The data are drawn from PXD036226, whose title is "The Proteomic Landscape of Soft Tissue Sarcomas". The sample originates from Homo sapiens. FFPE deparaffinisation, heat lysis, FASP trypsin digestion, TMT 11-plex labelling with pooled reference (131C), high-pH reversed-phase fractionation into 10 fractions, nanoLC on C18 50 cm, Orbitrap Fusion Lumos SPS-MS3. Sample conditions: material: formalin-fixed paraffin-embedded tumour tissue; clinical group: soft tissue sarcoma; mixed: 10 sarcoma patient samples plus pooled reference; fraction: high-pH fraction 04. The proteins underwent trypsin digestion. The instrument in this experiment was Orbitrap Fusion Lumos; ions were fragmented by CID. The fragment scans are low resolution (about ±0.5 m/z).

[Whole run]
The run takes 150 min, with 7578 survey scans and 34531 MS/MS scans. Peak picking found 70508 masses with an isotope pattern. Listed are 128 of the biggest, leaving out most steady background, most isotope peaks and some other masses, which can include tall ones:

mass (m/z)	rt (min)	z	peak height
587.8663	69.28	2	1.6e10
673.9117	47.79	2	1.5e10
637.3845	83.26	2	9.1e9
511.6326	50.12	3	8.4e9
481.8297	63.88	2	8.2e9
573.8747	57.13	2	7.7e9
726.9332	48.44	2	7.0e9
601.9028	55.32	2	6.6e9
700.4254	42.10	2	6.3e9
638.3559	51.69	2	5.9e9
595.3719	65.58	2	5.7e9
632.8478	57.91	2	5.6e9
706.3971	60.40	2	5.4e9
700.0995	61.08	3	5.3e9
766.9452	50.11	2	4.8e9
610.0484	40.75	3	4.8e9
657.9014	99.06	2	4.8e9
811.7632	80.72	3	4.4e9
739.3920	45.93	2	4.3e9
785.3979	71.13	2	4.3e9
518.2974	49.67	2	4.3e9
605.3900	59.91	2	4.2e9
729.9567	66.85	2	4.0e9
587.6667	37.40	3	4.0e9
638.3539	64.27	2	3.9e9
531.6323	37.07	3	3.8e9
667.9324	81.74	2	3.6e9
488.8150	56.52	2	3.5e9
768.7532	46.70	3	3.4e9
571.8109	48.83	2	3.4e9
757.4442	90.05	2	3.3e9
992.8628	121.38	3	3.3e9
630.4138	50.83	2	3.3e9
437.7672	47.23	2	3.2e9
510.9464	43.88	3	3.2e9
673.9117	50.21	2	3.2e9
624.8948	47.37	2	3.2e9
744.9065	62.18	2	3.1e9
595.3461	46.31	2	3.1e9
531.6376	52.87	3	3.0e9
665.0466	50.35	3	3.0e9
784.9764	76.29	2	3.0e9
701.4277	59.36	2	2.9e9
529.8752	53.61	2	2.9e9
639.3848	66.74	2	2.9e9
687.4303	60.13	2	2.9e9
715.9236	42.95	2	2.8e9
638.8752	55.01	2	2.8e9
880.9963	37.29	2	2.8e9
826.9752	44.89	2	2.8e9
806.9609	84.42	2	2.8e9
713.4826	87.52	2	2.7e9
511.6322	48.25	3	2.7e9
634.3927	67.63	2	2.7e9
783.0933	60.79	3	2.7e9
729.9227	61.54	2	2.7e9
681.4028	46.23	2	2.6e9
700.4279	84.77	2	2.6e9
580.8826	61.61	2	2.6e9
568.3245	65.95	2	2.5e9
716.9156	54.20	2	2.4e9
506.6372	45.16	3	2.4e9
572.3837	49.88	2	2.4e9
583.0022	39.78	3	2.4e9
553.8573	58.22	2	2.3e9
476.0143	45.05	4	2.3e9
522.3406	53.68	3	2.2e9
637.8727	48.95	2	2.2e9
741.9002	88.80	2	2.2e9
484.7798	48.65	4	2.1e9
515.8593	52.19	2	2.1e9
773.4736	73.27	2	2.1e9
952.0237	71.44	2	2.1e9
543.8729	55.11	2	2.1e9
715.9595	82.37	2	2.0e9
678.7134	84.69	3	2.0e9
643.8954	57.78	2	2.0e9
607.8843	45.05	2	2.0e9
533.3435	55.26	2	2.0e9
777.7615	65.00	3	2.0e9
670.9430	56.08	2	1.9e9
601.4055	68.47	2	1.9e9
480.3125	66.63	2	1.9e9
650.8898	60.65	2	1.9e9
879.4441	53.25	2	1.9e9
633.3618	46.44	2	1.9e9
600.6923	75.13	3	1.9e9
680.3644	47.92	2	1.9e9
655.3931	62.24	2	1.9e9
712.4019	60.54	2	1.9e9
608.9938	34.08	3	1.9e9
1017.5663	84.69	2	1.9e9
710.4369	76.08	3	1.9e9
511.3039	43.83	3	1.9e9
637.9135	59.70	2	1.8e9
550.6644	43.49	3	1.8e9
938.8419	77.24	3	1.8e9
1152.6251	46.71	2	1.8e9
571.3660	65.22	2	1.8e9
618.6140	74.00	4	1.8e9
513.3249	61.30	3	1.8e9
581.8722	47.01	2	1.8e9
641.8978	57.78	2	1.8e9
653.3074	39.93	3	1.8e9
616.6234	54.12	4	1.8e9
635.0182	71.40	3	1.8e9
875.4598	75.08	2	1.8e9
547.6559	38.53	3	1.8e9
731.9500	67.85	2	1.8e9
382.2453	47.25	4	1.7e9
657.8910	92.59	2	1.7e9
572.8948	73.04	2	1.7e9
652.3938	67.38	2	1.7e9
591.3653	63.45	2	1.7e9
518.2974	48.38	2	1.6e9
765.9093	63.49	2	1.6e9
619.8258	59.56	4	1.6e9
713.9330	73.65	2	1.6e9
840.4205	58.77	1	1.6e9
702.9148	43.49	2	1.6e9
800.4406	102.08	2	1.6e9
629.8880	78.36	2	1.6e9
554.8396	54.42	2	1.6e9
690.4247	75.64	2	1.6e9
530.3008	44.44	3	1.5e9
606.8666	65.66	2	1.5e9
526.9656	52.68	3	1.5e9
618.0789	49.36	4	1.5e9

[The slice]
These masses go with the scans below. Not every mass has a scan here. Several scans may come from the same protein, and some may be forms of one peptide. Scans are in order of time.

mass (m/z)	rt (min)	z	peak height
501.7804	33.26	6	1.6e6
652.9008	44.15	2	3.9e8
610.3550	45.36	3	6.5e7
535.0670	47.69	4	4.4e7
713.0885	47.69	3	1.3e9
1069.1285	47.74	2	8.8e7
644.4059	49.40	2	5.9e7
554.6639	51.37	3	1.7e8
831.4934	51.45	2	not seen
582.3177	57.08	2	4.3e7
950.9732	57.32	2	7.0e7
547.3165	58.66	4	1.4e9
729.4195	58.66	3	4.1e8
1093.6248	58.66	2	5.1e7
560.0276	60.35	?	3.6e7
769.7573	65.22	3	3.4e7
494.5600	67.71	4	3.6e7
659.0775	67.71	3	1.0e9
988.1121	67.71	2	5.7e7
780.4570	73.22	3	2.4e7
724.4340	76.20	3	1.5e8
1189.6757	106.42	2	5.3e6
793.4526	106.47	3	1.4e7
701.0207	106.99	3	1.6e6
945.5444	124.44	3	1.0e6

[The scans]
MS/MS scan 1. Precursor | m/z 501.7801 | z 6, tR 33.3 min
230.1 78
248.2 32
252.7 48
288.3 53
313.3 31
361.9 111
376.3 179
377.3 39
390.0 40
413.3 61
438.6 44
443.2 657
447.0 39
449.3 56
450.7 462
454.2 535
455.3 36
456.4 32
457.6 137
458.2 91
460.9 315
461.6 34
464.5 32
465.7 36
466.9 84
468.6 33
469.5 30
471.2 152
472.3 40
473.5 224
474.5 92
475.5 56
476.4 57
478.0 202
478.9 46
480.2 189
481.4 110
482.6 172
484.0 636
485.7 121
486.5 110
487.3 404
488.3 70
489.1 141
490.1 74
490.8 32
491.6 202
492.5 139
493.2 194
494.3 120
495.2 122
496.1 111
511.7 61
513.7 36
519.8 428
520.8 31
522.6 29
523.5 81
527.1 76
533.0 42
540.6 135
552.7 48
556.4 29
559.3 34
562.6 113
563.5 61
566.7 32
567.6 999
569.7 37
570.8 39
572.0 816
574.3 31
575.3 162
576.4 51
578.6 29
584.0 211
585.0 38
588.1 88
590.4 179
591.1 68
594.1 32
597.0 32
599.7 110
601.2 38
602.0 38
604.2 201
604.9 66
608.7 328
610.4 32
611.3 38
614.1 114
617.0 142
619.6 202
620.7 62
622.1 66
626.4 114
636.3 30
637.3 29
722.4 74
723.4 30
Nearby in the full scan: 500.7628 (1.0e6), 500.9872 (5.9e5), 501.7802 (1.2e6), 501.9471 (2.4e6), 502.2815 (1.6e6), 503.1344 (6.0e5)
Marked peaks: 376.3 [y1], 575.3 [y3], 361.9 [y4²⁺], 540.6 [y5²⁺], 619.6 [y7²⁺], 519.8 [b12³⁺], 377.3 [y1 13C], 576.4 [y3 13C]
Peptide matches:
1. [TMT6plex]-HEEAPGHRPTTNPN[Deamidated]ASK[TMT6plex]FAQK[TMT6plex]: tentative
2. [TMT6plex]-HEEAPGHRPTTN[Deamidated]PNASK[TMT6plex]FAQK[TMT6plex]: tentative

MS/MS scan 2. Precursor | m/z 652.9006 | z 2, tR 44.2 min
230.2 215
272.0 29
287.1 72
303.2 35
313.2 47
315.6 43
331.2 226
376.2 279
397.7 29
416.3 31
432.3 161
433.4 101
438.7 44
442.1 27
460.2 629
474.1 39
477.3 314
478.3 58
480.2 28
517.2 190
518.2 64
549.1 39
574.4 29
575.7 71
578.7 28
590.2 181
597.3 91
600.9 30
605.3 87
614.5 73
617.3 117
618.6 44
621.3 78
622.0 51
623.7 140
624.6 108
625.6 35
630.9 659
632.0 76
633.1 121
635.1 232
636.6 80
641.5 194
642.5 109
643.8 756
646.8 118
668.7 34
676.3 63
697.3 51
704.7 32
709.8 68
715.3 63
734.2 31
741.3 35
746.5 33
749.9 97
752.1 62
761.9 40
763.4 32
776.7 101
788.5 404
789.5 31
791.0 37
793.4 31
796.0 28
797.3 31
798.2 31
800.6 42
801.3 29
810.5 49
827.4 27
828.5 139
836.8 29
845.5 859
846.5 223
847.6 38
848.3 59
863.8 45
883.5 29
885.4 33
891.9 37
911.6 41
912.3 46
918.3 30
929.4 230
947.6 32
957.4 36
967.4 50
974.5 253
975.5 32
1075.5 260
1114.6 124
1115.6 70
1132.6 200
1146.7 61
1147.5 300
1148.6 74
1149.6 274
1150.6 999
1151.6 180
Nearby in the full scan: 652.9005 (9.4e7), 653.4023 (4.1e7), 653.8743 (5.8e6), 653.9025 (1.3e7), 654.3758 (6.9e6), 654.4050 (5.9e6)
Marked peaks: 376.2 [y1], 477.3 [y2], 788.5 [y5], 845.5 [y6], 974.5 [y7], 331.2 [b1], 460.2 [b2], 517.2 [b3], 715.3 [b5], 828.5 [b6], 929.4 [b7], 827.4 [y6-H2O], 442.1 [b2-H2O], 697.3 [b5-H2O], 303.2 [a1], 432.3 [a2], 643.8 [precursor-H2O²⁺], 478.3 [y2 13C], 518.2 [b3 13C], 789.5 [y5 13C], 846.5 [y6 13C], 975.5 [y7 13C]
Peptide matches:
1. [TMT6plex]-TEGPTLTK[TMT6plex]: confident

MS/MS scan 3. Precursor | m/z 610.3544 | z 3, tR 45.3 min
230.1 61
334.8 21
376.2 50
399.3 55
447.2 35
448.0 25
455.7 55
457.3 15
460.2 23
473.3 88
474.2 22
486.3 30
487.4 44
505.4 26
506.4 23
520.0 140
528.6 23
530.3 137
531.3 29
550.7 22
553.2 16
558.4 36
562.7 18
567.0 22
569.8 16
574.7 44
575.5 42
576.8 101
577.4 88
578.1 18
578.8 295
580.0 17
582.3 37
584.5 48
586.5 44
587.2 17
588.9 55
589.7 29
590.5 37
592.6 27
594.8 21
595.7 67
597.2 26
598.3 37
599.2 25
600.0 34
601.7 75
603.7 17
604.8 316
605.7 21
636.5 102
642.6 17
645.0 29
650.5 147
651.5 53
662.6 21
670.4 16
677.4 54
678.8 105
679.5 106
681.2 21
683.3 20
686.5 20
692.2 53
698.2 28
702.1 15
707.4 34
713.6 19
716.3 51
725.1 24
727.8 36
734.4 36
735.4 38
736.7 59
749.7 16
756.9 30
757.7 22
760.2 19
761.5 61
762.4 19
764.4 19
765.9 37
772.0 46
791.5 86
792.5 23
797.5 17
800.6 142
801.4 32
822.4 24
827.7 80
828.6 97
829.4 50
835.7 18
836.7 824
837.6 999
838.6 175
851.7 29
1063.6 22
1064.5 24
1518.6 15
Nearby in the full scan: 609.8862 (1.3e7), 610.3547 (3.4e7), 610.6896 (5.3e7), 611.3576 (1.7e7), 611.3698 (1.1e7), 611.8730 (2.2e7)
Marked peaks: 376.2 [y1], 473.3 [y2], 530.3 [y3], 677.4 [y4], 791.5 [y5], 692.2 [y8²⁺], 772.0 [y9²⁺], 447.2 [b2], 681.2 [b4], 520.0 [b5²⁺], 576.8 [b6²⁺], 650.5 [b7²⁺], 678.8 [b8²⁺], 582.3 [a3], 604.8 [precursor-H2O³⁺], 474.2 [y2 13C], 531.3 [y3 13C], 792.5 [y5 13C]
Peptide matches:
1. [TMT6plex]-GC[Carbamidomethyl]YAK[TMT6plex]NFGPK[TMT6plex]: confident

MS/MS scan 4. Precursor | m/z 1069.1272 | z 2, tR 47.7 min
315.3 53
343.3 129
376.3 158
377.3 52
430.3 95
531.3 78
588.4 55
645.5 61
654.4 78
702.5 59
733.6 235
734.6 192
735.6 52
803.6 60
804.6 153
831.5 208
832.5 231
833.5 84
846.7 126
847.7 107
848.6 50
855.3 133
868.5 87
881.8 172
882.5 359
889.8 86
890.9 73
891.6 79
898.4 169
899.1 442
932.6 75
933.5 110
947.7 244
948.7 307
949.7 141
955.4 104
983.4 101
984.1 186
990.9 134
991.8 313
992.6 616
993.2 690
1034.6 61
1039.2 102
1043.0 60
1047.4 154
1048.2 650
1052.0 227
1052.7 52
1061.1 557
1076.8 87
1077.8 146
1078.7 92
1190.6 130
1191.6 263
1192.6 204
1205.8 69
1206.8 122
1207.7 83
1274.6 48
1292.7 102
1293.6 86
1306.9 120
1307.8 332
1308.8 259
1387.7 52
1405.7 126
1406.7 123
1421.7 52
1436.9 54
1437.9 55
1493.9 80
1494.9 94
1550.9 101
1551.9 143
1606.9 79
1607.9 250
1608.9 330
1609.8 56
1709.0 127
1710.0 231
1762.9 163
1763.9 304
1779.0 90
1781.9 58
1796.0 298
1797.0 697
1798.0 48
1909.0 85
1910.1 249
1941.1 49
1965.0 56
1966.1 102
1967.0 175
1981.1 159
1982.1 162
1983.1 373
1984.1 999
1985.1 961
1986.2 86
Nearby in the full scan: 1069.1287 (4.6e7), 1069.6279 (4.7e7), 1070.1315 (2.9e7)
Marked peaks: 376.3 [y1], 733.6 [y2], 846.7 [y3], 947.7 [y4], 1076.8 [y5], 1205.8 [y6], 1306.9 [y7], 1606.9 [y11], 343.3 [b1], 430.3 [b2], 531.3 [b3], 588.4 [b4], 645.5 [b5], 702.5 [b6], 831.5 [b7], 932.6 [b8], 1190.6 [b10], 881.8 [b13²⁺], 1274.6 [b11-NH3], 1387.7 [b12-NH3], 315.3 [a1], 803.6 [a7], 377.3 [y1 13C]
Peptide matches:
1. [TMT6plex]-ISTGGGETEETLK[TMT6plex]K[TMT6plex]: fairly confident

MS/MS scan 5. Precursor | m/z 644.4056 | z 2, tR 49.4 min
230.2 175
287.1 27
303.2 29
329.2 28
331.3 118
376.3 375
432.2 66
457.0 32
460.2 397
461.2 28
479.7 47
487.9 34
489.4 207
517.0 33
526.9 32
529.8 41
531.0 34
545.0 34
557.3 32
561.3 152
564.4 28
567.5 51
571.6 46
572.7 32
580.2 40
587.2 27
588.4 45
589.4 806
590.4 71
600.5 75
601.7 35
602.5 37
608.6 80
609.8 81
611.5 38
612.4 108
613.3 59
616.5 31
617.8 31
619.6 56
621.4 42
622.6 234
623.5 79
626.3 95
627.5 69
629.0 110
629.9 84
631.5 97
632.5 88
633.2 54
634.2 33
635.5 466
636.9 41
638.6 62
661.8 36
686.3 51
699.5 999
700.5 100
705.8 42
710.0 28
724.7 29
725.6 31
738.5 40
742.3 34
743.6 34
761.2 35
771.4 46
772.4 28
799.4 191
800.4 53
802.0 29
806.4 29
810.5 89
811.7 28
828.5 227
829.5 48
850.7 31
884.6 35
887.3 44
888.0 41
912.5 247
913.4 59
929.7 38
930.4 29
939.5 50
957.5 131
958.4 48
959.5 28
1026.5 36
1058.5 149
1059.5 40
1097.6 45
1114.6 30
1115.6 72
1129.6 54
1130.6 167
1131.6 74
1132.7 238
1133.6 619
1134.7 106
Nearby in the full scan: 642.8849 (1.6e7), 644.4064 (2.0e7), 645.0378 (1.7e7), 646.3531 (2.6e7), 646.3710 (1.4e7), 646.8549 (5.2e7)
Marked peaks: 376.3 [y1], 489.4 [y2], 602.5 [y3], 699.5 [y4], 828.5 [y5], 957.5 [y6], 331.3 [b1], 460.2 [b2], 589.4 [b3], 686.3 [b4], 799.4 [b5], 912.5 [b6], 810.5 [y5-H2O], 939.5 [y6-H2O], 303.2 [a1], 432.2 [a2], 561.3 [a3], 635.5 [precursor-H2O²⁺], 461.2 [b2 13C], 590.4 [b3 13C], 700.5 [y4 13C], 800.4 [b5 13C], 811.7 [y5-H2O 13C], 829.5 [y5 13C], 913.4 [b6 13C], 958.4 [y6 13C]
Peptide matches:
1. [TMT6plex]-TEEPIIK[TMT6plex]: confident

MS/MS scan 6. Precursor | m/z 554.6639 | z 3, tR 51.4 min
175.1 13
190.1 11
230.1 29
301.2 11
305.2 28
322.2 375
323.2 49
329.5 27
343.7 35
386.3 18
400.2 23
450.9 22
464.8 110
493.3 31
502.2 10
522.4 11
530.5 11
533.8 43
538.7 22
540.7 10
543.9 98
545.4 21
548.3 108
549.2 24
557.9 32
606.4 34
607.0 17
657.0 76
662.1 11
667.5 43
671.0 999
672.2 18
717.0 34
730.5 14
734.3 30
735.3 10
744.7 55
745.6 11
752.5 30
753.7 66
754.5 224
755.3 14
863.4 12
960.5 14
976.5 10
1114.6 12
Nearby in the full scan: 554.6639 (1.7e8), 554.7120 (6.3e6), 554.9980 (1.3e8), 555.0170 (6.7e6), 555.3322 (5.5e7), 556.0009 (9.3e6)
Marked peaks: 322.2 [y2], 548.3 [y4], 734.3 [y6], 863.4 [y7], 976.5 [y8], 667.5 [y9²⁺], 343.7 [b2²⁺], 400.2 [b3²⁺], 464.8 [b4²⁺], 493.3 [b5²⁺], 557.9 [b6²⁺], 606.4 [b7²⁺], 671.0 [b8²⁺], 744.7 [b9²⁺], 305.2 [y2-NH3], 549.2 [y4 13C], 735.3 [y6 13C]
Peptide matches:
1. [TMT6plex]-VK[TMT6plex]IEGEPEFR: confident

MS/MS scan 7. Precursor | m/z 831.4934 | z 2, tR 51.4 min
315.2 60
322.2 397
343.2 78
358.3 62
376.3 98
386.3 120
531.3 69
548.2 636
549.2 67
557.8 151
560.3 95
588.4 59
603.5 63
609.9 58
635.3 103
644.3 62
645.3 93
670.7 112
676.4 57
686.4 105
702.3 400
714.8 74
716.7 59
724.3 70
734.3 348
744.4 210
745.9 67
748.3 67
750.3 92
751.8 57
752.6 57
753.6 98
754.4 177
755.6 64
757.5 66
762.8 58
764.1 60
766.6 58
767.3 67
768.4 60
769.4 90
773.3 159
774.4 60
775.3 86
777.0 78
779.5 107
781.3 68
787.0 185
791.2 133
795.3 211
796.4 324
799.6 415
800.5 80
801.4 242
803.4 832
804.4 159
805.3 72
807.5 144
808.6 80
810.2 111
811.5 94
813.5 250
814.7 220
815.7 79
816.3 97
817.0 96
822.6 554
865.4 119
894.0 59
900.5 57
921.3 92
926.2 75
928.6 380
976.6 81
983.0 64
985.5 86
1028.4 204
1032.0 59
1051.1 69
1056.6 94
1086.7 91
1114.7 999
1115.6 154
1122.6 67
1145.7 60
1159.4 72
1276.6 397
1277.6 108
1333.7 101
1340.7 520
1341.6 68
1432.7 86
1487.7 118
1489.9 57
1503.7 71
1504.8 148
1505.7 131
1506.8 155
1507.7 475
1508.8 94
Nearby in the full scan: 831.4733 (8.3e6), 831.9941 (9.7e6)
The same neutral mass as scan 6, in a different charge state and at about the same time. Recurring here: scan 6's b6²⁺, b9²⁺, y2, y4 and y6.
Marked peaks: 322.2 [y2], 548.2 [y4], 734.3 [y6], 1333.7 [y9], 686.4 [b2], 799.6 [b3], 928.6 [b4], 985.5 [b5], 1114.7 [b6], 557.8 [b6²⁺], 1340.7 [b8], 1487.7 [b9], 744.4 [b9²⁺], 531.3 [y4-NH3], 822.6 [precursor-H2O²⁺], 549.2 [y4 13C], 800.5 [b3 13C], 1115.6 [b6 13C], 1341.6 [b8 13C]
Peptide matches:
1. [TMT6plex]-VK[TMT6plex]IEGEPEFR: confident

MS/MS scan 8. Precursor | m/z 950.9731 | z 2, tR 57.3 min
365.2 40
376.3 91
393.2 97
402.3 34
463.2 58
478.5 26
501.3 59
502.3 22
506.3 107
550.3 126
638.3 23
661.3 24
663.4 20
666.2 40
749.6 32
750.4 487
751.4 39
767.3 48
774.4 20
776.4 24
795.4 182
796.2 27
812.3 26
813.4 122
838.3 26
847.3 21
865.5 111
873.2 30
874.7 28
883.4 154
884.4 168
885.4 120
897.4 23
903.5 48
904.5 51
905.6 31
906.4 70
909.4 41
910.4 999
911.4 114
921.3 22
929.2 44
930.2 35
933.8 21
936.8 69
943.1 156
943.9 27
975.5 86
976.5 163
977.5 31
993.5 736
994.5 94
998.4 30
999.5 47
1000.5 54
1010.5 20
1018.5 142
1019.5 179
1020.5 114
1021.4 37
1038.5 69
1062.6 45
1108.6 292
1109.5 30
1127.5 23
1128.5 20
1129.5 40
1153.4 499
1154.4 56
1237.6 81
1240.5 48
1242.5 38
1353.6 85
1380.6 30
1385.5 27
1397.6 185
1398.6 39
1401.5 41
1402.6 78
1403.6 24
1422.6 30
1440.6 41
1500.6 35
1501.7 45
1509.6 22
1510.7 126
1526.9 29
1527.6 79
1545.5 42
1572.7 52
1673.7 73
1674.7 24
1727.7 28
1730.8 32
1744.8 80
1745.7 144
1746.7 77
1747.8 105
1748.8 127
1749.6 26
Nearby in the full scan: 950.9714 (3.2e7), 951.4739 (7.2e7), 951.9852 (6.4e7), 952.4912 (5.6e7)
Marked peaks: 376.3 [y1], 883.4 [y5], 998.4 [y6], 1127.5 [y7], 1240.5 [y8], 750.4 [y10²⁺], 402.3 [b2], 501.3 [b3], 661.3 [b4], 774.4 [b5], 903.5 [b6], 1018.5 [b7], 865.5 [y5-H2O], 1000.5 [b7-H2O], 1237.6 [a9], 502.3 [b3 13C], 1128.5 [y7 13C]
Peptide matches:
1. [TMT6plex]-TAVC[Carbamidomethyl]IEN[Deamidated]SC[Carbamidomethyl]MEK[TMT6plex]: fairly confident

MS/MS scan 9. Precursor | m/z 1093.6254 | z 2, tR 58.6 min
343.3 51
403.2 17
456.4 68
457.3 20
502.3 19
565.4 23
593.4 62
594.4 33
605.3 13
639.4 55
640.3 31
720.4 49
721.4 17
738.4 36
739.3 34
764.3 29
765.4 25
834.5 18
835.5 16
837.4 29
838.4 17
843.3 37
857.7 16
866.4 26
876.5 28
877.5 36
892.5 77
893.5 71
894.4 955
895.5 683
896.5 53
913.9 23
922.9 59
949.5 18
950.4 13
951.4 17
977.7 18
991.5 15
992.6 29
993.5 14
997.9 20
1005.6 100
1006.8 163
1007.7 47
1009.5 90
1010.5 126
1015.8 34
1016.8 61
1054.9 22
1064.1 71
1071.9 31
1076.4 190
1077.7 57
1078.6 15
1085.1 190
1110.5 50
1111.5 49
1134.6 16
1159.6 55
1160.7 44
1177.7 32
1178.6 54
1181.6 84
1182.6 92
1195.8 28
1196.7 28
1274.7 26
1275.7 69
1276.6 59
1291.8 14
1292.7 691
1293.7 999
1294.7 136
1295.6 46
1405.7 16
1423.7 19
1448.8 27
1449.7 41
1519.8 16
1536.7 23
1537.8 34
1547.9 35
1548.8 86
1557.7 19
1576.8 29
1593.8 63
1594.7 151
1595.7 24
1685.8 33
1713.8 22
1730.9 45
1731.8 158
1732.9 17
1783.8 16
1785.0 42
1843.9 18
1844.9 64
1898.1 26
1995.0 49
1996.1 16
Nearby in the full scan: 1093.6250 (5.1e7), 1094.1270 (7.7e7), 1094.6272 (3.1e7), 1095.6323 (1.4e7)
Marked peaks: 403.2 [y3], 502.3 [y4], 639.4 [y5], 738.4 [y6], 837.4 [y7], 894.4 [y8], 1009.5 [y9], 1110.5 [y10], 1181.6 [y11], 1294.7 [y12], 1593.8 [y15], 1730.9 [y16], 343.3 [b1], 456.4 [b2], 593.4 [b3], 764.3 [b5], 892.5 [b6], 1005.6 [b7], 1076.4 [b8], 1177.7 [b9], 1292.7 [b10], 1448.8 [b12], 1547.9 [b13], 1006.8 [b17²⁺], 720.4 [y6-H2O], 876.5 [y8-H2O], 877.5 [y8-NH3], 991.5 [y9-H2O], 992.6 [y9-NH3], 1576.8 [y15-NH3], 1713.8 [y16-NH3], 1159.6 [b9-H2O], 1274.7 [b10-H2O], 1275.7 [b10-NH3], 1995.0 [b17-NH3], 565.4 [a3], 457.3 [b2 13C], 838.4 [y7 13C], 895.5 [y8 13C], 993.5 [y9-NH3 13C], 1295.6 [y12 13C], 1996.1 [b17-NH3 13C]
Peptide matches:
1. [TMT6plex]-IIHGNQIATN[Deamidated]GVVHVIDR: confident

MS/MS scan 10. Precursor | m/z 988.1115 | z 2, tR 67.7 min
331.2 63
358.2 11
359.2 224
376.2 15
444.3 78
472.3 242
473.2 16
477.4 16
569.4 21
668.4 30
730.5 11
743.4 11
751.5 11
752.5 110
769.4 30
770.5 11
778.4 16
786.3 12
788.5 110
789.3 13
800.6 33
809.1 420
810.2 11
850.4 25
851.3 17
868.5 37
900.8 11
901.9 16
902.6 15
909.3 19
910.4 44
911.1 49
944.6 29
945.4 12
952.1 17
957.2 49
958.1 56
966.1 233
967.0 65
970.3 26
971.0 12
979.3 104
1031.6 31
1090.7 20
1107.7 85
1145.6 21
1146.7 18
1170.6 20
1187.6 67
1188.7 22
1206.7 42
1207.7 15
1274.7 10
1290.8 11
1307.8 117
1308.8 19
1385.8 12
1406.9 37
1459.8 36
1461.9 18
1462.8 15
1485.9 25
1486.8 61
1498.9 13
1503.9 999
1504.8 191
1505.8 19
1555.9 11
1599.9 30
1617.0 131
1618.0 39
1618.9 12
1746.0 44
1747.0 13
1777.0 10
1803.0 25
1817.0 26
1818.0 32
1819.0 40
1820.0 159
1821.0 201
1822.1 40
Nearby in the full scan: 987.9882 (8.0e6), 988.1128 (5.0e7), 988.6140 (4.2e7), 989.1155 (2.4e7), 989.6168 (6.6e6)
Marked peaks: 376.2 [y1], 788.5 [y5], 944.6 [y6], 1107.7 [y7], 1206.7 [y8], 1307.8 [y9], 1406.9 [y10], 1503.9 [y11], 752.5 [y11²⁺], 1617.0 [y12], 809.1 [y12²⁺], 359.2 [b1], 472.3 [b2], 569.4 [b3], 668.4 [b4], 769.4 [b5], 868.5 [b6], 1031.6 [b7], 1187.6 [b8], 1385.8 [b10], 1498.9 [b11], 1090.7 [y7-NH3], 1485.9 [y11-H2O], 1486.8 [y11-NH3], 850.4 [b6-H2O], 1170.6 [b8-NH3], 331.2 [a1], 444.3 [a2], 979.3 [precursor-H2O²⁺], 473.2 [b2 13C], 789.3 [y5 13C], 851.3 [b6-H2O 13C], 1207.7 [y8 13C], 1308.8 [y9 13C], 1504.8 [y11 13C], 1618.0 [y12 13C]
Peptide matches:
1. [TMT6plex]-EIPVTVYRPTLTK[TMT6plex]: confident

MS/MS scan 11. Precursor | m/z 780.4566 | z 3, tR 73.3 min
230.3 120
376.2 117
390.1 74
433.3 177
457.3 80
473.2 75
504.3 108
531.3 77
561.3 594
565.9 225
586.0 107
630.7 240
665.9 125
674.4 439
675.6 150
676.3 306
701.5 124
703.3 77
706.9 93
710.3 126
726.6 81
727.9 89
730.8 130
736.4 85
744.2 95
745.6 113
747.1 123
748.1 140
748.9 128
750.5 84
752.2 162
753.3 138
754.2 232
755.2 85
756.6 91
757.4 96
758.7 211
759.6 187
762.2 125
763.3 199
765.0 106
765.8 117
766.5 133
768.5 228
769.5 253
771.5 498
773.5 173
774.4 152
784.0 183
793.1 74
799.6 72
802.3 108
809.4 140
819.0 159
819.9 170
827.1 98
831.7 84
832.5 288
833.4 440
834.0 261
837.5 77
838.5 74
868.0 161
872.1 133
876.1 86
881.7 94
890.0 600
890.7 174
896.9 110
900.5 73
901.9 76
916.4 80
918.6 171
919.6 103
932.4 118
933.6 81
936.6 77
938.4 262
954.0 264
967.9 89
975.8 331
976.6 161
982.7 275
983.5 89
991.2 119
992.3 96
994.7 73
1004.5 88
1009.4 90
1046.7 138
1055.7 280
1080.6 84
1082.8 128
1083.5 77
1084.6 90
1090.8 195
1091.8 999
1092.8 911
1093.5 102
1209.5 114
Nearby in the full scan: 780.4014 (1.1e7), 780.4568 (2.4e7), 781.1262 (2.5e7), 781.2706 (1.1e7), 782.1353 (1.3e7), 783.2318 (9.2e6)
Marked peaks: 376.2 [y1], 433.3 [y2], 504.3 [y3], 561.3 [y4], 674.4 [y5], 773.5 [y6], 630.7 [y8²⁺], 665.9 [y9²⁺], 701.5 [y10²⁺], 832.5 [y12²⁺], 868.0 [y13²⁺], 975.8 [y15²⁺], 390.1 [b1], 676.3 [b4], 938.4 [b6], 1009.4 [b7], 1080.6 [b8], 1209.5 [b9], 784.0 [b10²⁺], 833.4 [b11²⁺], 890.0 [b12²⁺], 918.6 [b13²⁺], 954.0 [b14²⁺], 982.7 [b15²⁺], 757.4 [b5-H2O]
Peptide matches:
1. [TMT6plex]-C[Carbamidomethyl]SQAVYAAEK[TMT6plex]VIGAGK[TMT6plex]: confident

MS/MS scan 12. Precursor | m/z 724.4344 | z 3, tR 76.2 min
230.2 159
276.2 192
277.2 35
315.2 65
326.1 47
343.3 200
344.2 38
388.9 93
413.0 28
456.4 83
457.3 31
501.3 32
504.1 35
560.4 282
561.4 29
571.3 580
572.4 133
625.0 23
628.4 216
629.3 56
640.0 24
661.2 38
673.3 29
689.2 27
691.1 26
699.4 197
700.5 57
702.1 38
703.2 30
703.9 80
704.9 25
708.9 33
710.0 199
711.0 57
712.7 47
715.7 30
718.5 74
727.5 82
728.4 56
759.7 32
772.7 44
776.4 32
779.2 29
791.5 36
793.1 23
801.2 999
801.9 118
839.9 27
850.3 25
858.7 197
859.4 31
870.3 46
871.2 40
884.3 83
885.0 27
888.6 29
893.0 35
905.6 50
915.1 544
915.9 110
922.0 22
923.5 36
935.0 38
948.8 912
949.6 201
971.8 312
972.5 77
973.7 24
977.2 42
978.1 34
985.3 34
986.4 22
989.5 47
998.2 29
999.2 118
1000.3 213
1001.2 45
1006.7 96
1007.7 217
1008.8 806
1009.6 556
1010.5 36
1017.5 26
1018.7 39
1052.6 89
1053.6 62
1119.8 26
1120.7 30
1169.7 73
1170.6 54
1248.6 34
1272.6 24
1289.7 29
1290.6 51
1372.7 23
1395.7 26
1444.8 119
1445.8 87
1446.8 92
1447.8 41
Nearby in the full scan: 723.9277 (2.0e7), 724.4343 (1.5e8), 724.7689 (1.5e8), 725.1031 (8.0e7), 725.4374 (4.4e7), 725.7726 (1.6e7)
Marked peaks: 276.2 [y2], 776.4 [y4], 388.9 [y4²⁺], 1006.7 [y6], 560.4 [y7²⁺], 1444.8 [y10], 801.2 [y12²⁺], 858.7 [y13²⁺], 915.1 [y14²⁺], 343.3 [b1], 456.4 [b2], 571.3 [b3], 628.4 [b4], 727.5 [b5], 1052.6 [b8], 1395.7 [b11], 948.8 [b13²⁺], 999.2 [b14²⁺], 989.5 [y6-NH3], 315.2 [a1], 699.4 [a5], 457.3 [b2 13C], 572.4 [b3 13C], 629.3 [b4 13C], 1053.6 [b8 13C], 1445.8 [y10 13C]
Peptide matches:
1. [TMT6plex]-IIDGVPVEITEK[TMT6plex]E[Methyl]TR: leaning
2. [TMT6plex]-IIDGVPVEITE[Methyl]K[TMT6plex]ETR: doubtful

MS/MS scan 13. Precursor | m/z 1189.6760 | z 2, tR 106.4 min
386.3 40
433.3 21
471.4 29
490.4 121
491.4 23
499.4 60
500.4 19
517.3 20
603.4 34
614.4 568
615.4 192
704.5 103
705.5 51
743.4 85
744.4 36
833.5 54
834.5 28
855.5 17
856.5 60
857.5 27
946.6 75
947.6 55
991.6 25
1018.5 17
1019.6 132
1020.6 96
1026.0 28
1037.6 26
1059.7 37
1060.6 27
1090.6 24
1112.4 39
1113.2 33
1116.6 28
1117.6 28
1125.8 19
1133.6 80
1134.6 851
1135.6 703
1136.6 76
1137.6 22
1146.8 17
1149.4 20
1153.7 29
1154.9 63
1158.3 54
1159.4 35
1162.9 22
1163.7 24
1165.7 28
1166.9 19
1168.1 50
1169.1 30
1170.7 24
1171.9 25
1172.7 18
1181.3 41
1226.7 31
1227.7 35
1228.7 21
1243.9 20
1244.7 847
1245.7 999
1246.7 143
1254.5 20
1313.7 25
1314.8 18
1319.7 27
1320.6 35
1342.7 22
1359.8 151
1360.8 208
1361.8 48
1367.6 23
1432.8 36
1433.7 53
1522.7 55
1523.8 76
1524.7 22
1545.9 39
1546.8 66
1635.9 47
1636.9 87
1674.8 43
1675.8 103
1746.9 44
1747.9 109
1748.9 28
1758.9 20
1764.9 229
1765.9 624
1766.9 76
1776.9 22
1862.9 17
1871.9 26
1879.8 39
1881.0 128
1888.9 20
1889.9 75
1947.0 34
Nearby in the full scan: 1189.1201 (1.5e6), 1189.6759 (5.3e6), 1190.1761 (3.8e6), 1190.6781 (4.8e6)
Marked peaks: 433.3 [y2], 490.4 [y3], 603.4 [y4], 704.5 [y5], 833.5 [y6], 946.6 [y7], 1059.7 [y8], 1244.7 [y10], 1359.8 [y11], 1635.9 [y13], 1764.9 [y14], 386.3 [b2], 499.4 [b3], 614.4 [b4], 743.4 [b5], 856.5 [b6], 1019.6 [b7], 1134.6 [b8], 1319.7 [b10], 1432.8 [b11], 1545.9 [b12], 1674.8 [b13], 1170.7 [y9-NH3], 1226.7 [y10-H2O], 1227.7 [y10-NH3], 1342.7 [y11-NH3], 1746.9 [y14-H2O], 1862.9 [y15-NH3], 1116.6 [b8-H2O], 1117.6 [b8-NH3], 1758.9 [b14-NH3], 471.4 [a3], 991.6 [a7], 1163.7 [a9], 1747.9 [y14-NH3 or a14], 491.4 [y3 13C], 500.4 [b3 13C], 615.4 [b4 13C], 705.5 [y5 13C], 744.4 [b5 13C], 834.5 [y6 13C], 857.5 [b6 13C], 947.6 [y7 13C], 1020.6 [b7 13C], 1060.6 [y8 13C], 1135.6 [b8 13C], 1228.7 [y10-NH3 13C]
Peptide matches:
1. [TMT6plex]-VGLN[Deamidated]ELYN[Deamidated]GQILETIGGK[TMT6plex]: confident

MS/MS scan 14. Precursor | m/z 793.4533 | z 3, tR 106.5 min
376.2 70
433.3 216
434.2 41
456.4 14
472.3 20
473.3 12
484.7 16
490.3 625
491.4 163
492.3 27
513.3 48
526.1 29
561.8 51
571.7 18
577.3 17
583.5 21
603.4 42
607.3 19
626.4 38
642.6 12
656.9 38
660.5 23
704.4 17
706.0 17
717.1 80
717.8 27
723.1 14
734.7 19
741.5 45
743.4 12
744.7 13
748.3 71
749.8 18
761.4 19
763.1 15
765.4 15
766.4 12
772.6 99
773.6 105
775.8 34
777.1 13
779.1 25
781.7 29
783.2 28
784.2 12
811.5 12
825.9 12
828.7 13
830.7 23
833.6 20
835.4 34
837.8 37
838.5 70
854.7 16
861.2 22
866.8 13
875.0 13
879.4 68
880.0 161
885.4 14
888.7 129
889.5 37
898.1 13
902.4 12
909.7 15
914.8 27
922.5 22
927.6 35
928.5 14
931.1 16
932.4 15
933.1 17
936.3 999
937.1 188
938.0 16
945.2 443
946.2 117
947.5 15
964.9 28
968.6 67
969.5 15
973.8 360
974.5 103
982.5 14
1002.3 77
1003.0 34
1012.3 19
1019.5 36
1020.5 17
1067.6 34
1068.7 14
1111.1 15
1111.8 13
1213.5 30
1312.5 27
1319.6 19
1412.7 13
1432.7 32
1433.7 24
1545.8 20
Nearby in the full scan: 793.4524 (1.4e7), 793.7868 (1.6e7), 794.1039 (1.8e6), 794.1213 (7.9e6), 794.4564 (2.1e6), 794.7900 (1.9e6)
The same neutral mass as scan 13, at another charge and at about the same time. Shared peaks include scan 13's b7, b11, y2, y3 and y4.
Marked peaks: 376.2 [y1], 433.3 [y2], 490.3 [y3], 603.4 [y4], 1019.5 [b7], 660.5 [b10²⁺], 1432.7 [b11], 717.1 [b11²⁺], 773.6 [b12²⁺], 837.8 [b13²⁺], 888.7 [b14²⁺], 945.2 [b15²⁺], 973.8 [b16²⁺], 1002.3 [b17²⁺], 838.5 [b6-H2O], 936.3 [b15-H2O²⁺], 434.2 [y2 13C], 491.4 [y3 13C], 1020.5 [b7 13C], 1433.7 [b11 13C]
Peptide matches:
1. [TMT6plex]-VGLN[Deamidated]ELYN[Deamidated]GQILETIGGK[TMT6plex]: fairly confident
2. [TMT6plex]-VGLN[Deamidated]ELYNGQ[Deamidated]ILETIGGK[TMT6plex]: doubtful

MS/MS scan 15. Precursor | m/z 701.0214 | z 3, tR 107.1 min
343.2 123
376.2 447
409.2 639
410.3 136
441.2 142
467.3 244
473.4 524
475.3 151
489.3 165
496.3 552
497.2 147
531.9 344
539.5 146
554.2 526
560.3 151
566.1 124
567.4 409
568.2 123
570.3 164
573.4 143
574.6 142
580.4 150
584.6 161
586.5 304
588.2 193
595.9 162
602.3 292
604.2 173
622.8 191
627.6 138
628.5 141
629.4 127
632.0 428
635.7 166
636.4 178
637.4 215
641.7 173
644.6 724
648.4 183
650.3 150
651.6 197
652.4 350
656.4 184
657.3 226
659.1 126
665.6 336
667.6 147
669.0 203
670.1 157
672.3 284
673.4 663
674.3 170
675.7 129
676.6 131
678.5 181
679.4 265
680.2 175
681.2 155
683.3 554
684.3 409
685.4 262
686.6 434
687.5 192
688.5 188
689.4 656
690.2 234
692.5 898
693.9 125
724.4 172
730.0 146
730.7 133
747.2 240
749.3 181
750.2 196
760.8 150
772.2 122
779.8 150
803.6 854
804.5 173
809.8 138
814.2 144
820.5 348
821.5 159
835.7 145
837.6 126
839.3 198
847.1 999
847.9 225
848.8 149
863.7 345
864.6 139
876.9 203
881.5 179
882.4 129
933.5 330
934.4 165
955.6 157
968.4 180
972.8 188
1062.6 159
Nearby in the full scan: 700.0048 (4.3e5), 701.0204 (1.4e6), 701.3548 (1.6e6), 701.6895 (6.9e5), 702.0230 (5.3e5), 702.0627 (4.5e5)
Marked peaks: 409.2 [y3], 496.3 [y4], 724.4 [y6], 968.4 [y8], 673.4 [b4], 820.5 [b5], 933.5 [b6], 1062.6 [b7], 567.4 [b8²⁺], 632.0 [b9²⁺], 689.4 [b10²⁺], 803.6 [b12²⁺], 847.1 [b13²⁺], 656.4 [b4-NH3], 410.3 [y3 13C], 497.2 [y4 13C], 674.3 [b4 13C], 821.5 [b5 13C], 934.4 [b6 13C]
Peptide matches:
1. [TMT6plex]-SIQDFIEAEDDLSSFR: confident

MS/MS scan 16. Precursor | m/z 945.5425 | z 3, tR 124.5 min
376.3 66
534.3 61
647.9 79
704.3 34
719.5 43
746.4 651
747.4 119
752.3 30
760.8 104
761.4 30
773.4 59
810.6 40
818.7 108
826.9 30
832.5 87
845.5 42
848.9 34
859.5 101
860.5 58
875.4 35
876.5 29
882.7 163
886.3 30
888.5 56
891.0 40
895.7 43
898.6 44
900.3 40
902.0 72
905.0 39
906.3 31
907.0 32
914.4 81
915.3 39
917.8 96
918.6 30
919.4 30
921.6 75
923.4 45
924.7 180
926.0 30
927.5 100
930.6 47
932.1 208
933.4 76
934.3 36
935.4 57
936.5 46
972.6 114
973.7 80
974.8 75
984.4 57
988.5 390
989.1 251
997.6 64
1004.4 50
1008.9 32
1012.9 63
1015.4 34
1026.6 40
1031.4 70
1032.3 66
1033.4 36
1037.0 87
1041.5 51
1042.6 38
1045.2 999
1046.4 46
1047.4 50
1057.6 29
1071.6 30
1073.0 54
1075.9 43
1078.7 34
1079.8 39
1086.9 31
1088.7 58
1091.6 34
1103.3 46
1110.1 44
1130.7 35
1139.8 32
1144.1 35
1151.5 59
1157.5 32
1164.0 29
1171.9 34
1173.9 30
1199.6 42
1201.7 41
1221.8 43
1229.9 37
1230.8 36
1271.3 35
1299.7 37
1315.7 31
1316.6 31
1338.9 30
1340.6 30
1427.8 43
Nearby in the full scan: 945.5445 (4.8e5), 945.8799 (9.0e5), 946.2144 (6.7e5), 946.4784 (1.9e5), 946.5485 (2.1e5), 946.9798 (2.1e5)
Marked peaks: 376.3 [y1], 534.3 [y3], 746.4 [y5], 859.5 [y6], 972.6 [y7], 1071.6 [y8], 1199.6 [y9], 1427.8 [y11], 773.4 [b5], 888.5 [b6], 818.7 [b13²⁺], 882.7 [b14²⁺], 932.1 [b15²⁺], 988.5 [b16²⁺], 1045.2 [b17²⁺], 927.5 [b7-H2O], 747.4 [y5 13C], 860.5 [y6 13C], 973.7 [y7 13C]
Peptide matches:
1. [TMT6plex]-DIVTN[Deamidated]N[Deamidated]GVIHLIDQVLIPDSAK[TMT6plex]: fairly confident

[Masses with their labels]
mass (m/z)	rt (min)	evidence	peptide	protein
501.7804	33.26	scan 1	[TMT6plex]-HEEAPGHRPTTNPN[Deamidated]ASK[TMT6plex]FAQK[TMT6plex] (site uncertain)	CSRP1
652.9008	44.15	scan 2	[TMT6plex]-TEGPTLTK[TMT6plex]	POSTN
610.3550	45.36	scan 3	[TMT6plex]-GC[Carbamidomethyl]YAK[TMT6plex]NFGPK[TMT6plex]	CSRP1 (or a close relative)
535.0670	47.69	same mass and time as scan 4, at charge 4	[TMT6plex]-ISTGGGETEETLK[TMT6plex]K[TMT6plex]	POSTN
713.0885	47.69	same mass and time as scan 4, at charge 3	[TMT6plex]-ISTGGGETEETLK[TMT6plex]K[TMT6plex]	POSTN
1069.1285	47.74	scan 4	[TMT6plex]-ISTGGGETEETLK[TMT6plex]K[TMT6plex]	POSTN
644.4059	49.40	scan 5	[TMT6plex]-TEEPIIK[TMT6plex]	a variant or close relative of POSTN
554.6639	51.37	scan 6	[TMT6plex]-VK[TMT6plex]IEGEPEFR	POSTN
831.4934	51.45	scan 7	[TMT6plex]-VK[TMT6plex]IEGEPEFR	POSTN
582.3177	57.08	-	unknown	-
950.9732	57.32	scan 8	[TMT6plex]-TAVC[Carbamidomethyl]IEN[Deamidated]SC[Carbamidomethyl]MEK[TMT6plex]	POSTN
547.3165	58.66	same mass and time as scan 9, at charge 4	[TMT6plex]-IIHGNQIATN[Deamidated]GVVHVIDR	POSTN
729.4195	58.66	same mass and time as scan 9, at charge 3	[TMT6plex]-IIHGNQIATN[Deamidated]GVVHVIDR	POSTN
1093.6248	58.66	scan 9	[TMT6plex]-IIHGNQIATN[Deamidated]GVVHVIDR	POSTN
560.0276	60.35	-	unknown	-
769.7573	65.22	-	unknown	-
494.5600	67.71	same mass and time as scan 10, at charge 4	[TMT6plex]-EIPVTVYRPTLTK[TMT6plex]	a variant or close relative of POSTN
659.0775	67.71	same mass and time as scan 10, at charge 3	[TMT6plex]-EIPVTVYRPTLTK[TMT6plex]	a variant or close relative of POSTN
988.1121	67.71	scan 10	[TMT6plex]-EIPVTVYRPTLTK[TMT6plex]	a variant or close relative of POSTN
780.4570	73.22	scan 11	[TMT6plex]-C[Carbamidomethyl]SQAVYAAEK[TMT6plex]VIGAGK[TMT6plex]	CSRP1
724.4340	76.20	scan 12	[TMT6plex]-IIDGVPVEITEK[TMT6plex]E[Methyl]TR (site uncertain)	POSTN
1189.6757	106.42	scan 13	[TMT6plex]-VGLN[Deamidated]ELYN[Deamidated]GQILETIGGK[TMT6plex]	POSTN
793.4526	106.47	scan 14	[TMT6plex]-VGLN[Deamidated]ELYN[Deamidated]GQILETIGGK[TMT6plex] (site uncertain)	POSTN
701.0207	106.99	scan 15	[TMT6plex]-SIQDFIEAEDDLSSFR	POSTN
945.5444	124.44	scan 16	[TMT6plex]-DIVTN[Deamidated]N[Deamidated]GVIHLIDQVLIPDSAK[TMT6plex]	POSTN

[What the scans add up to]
- Scans 1, 3 and 11: 3 peptides of Cysteine and glycine-rich protein 1 (CSRP1, P21291). These scans cover residues 92-112, 122-137 and 169-178 of its 193 residues. 1 of the peptides could also come from a close relative.
- Scans 2, 4, 5, 6, 7, 8, 9, 10, 12, 13, 14, 15 and 16: 11 peptides of Periostin (POSTN, Q15063) or of its close relatives.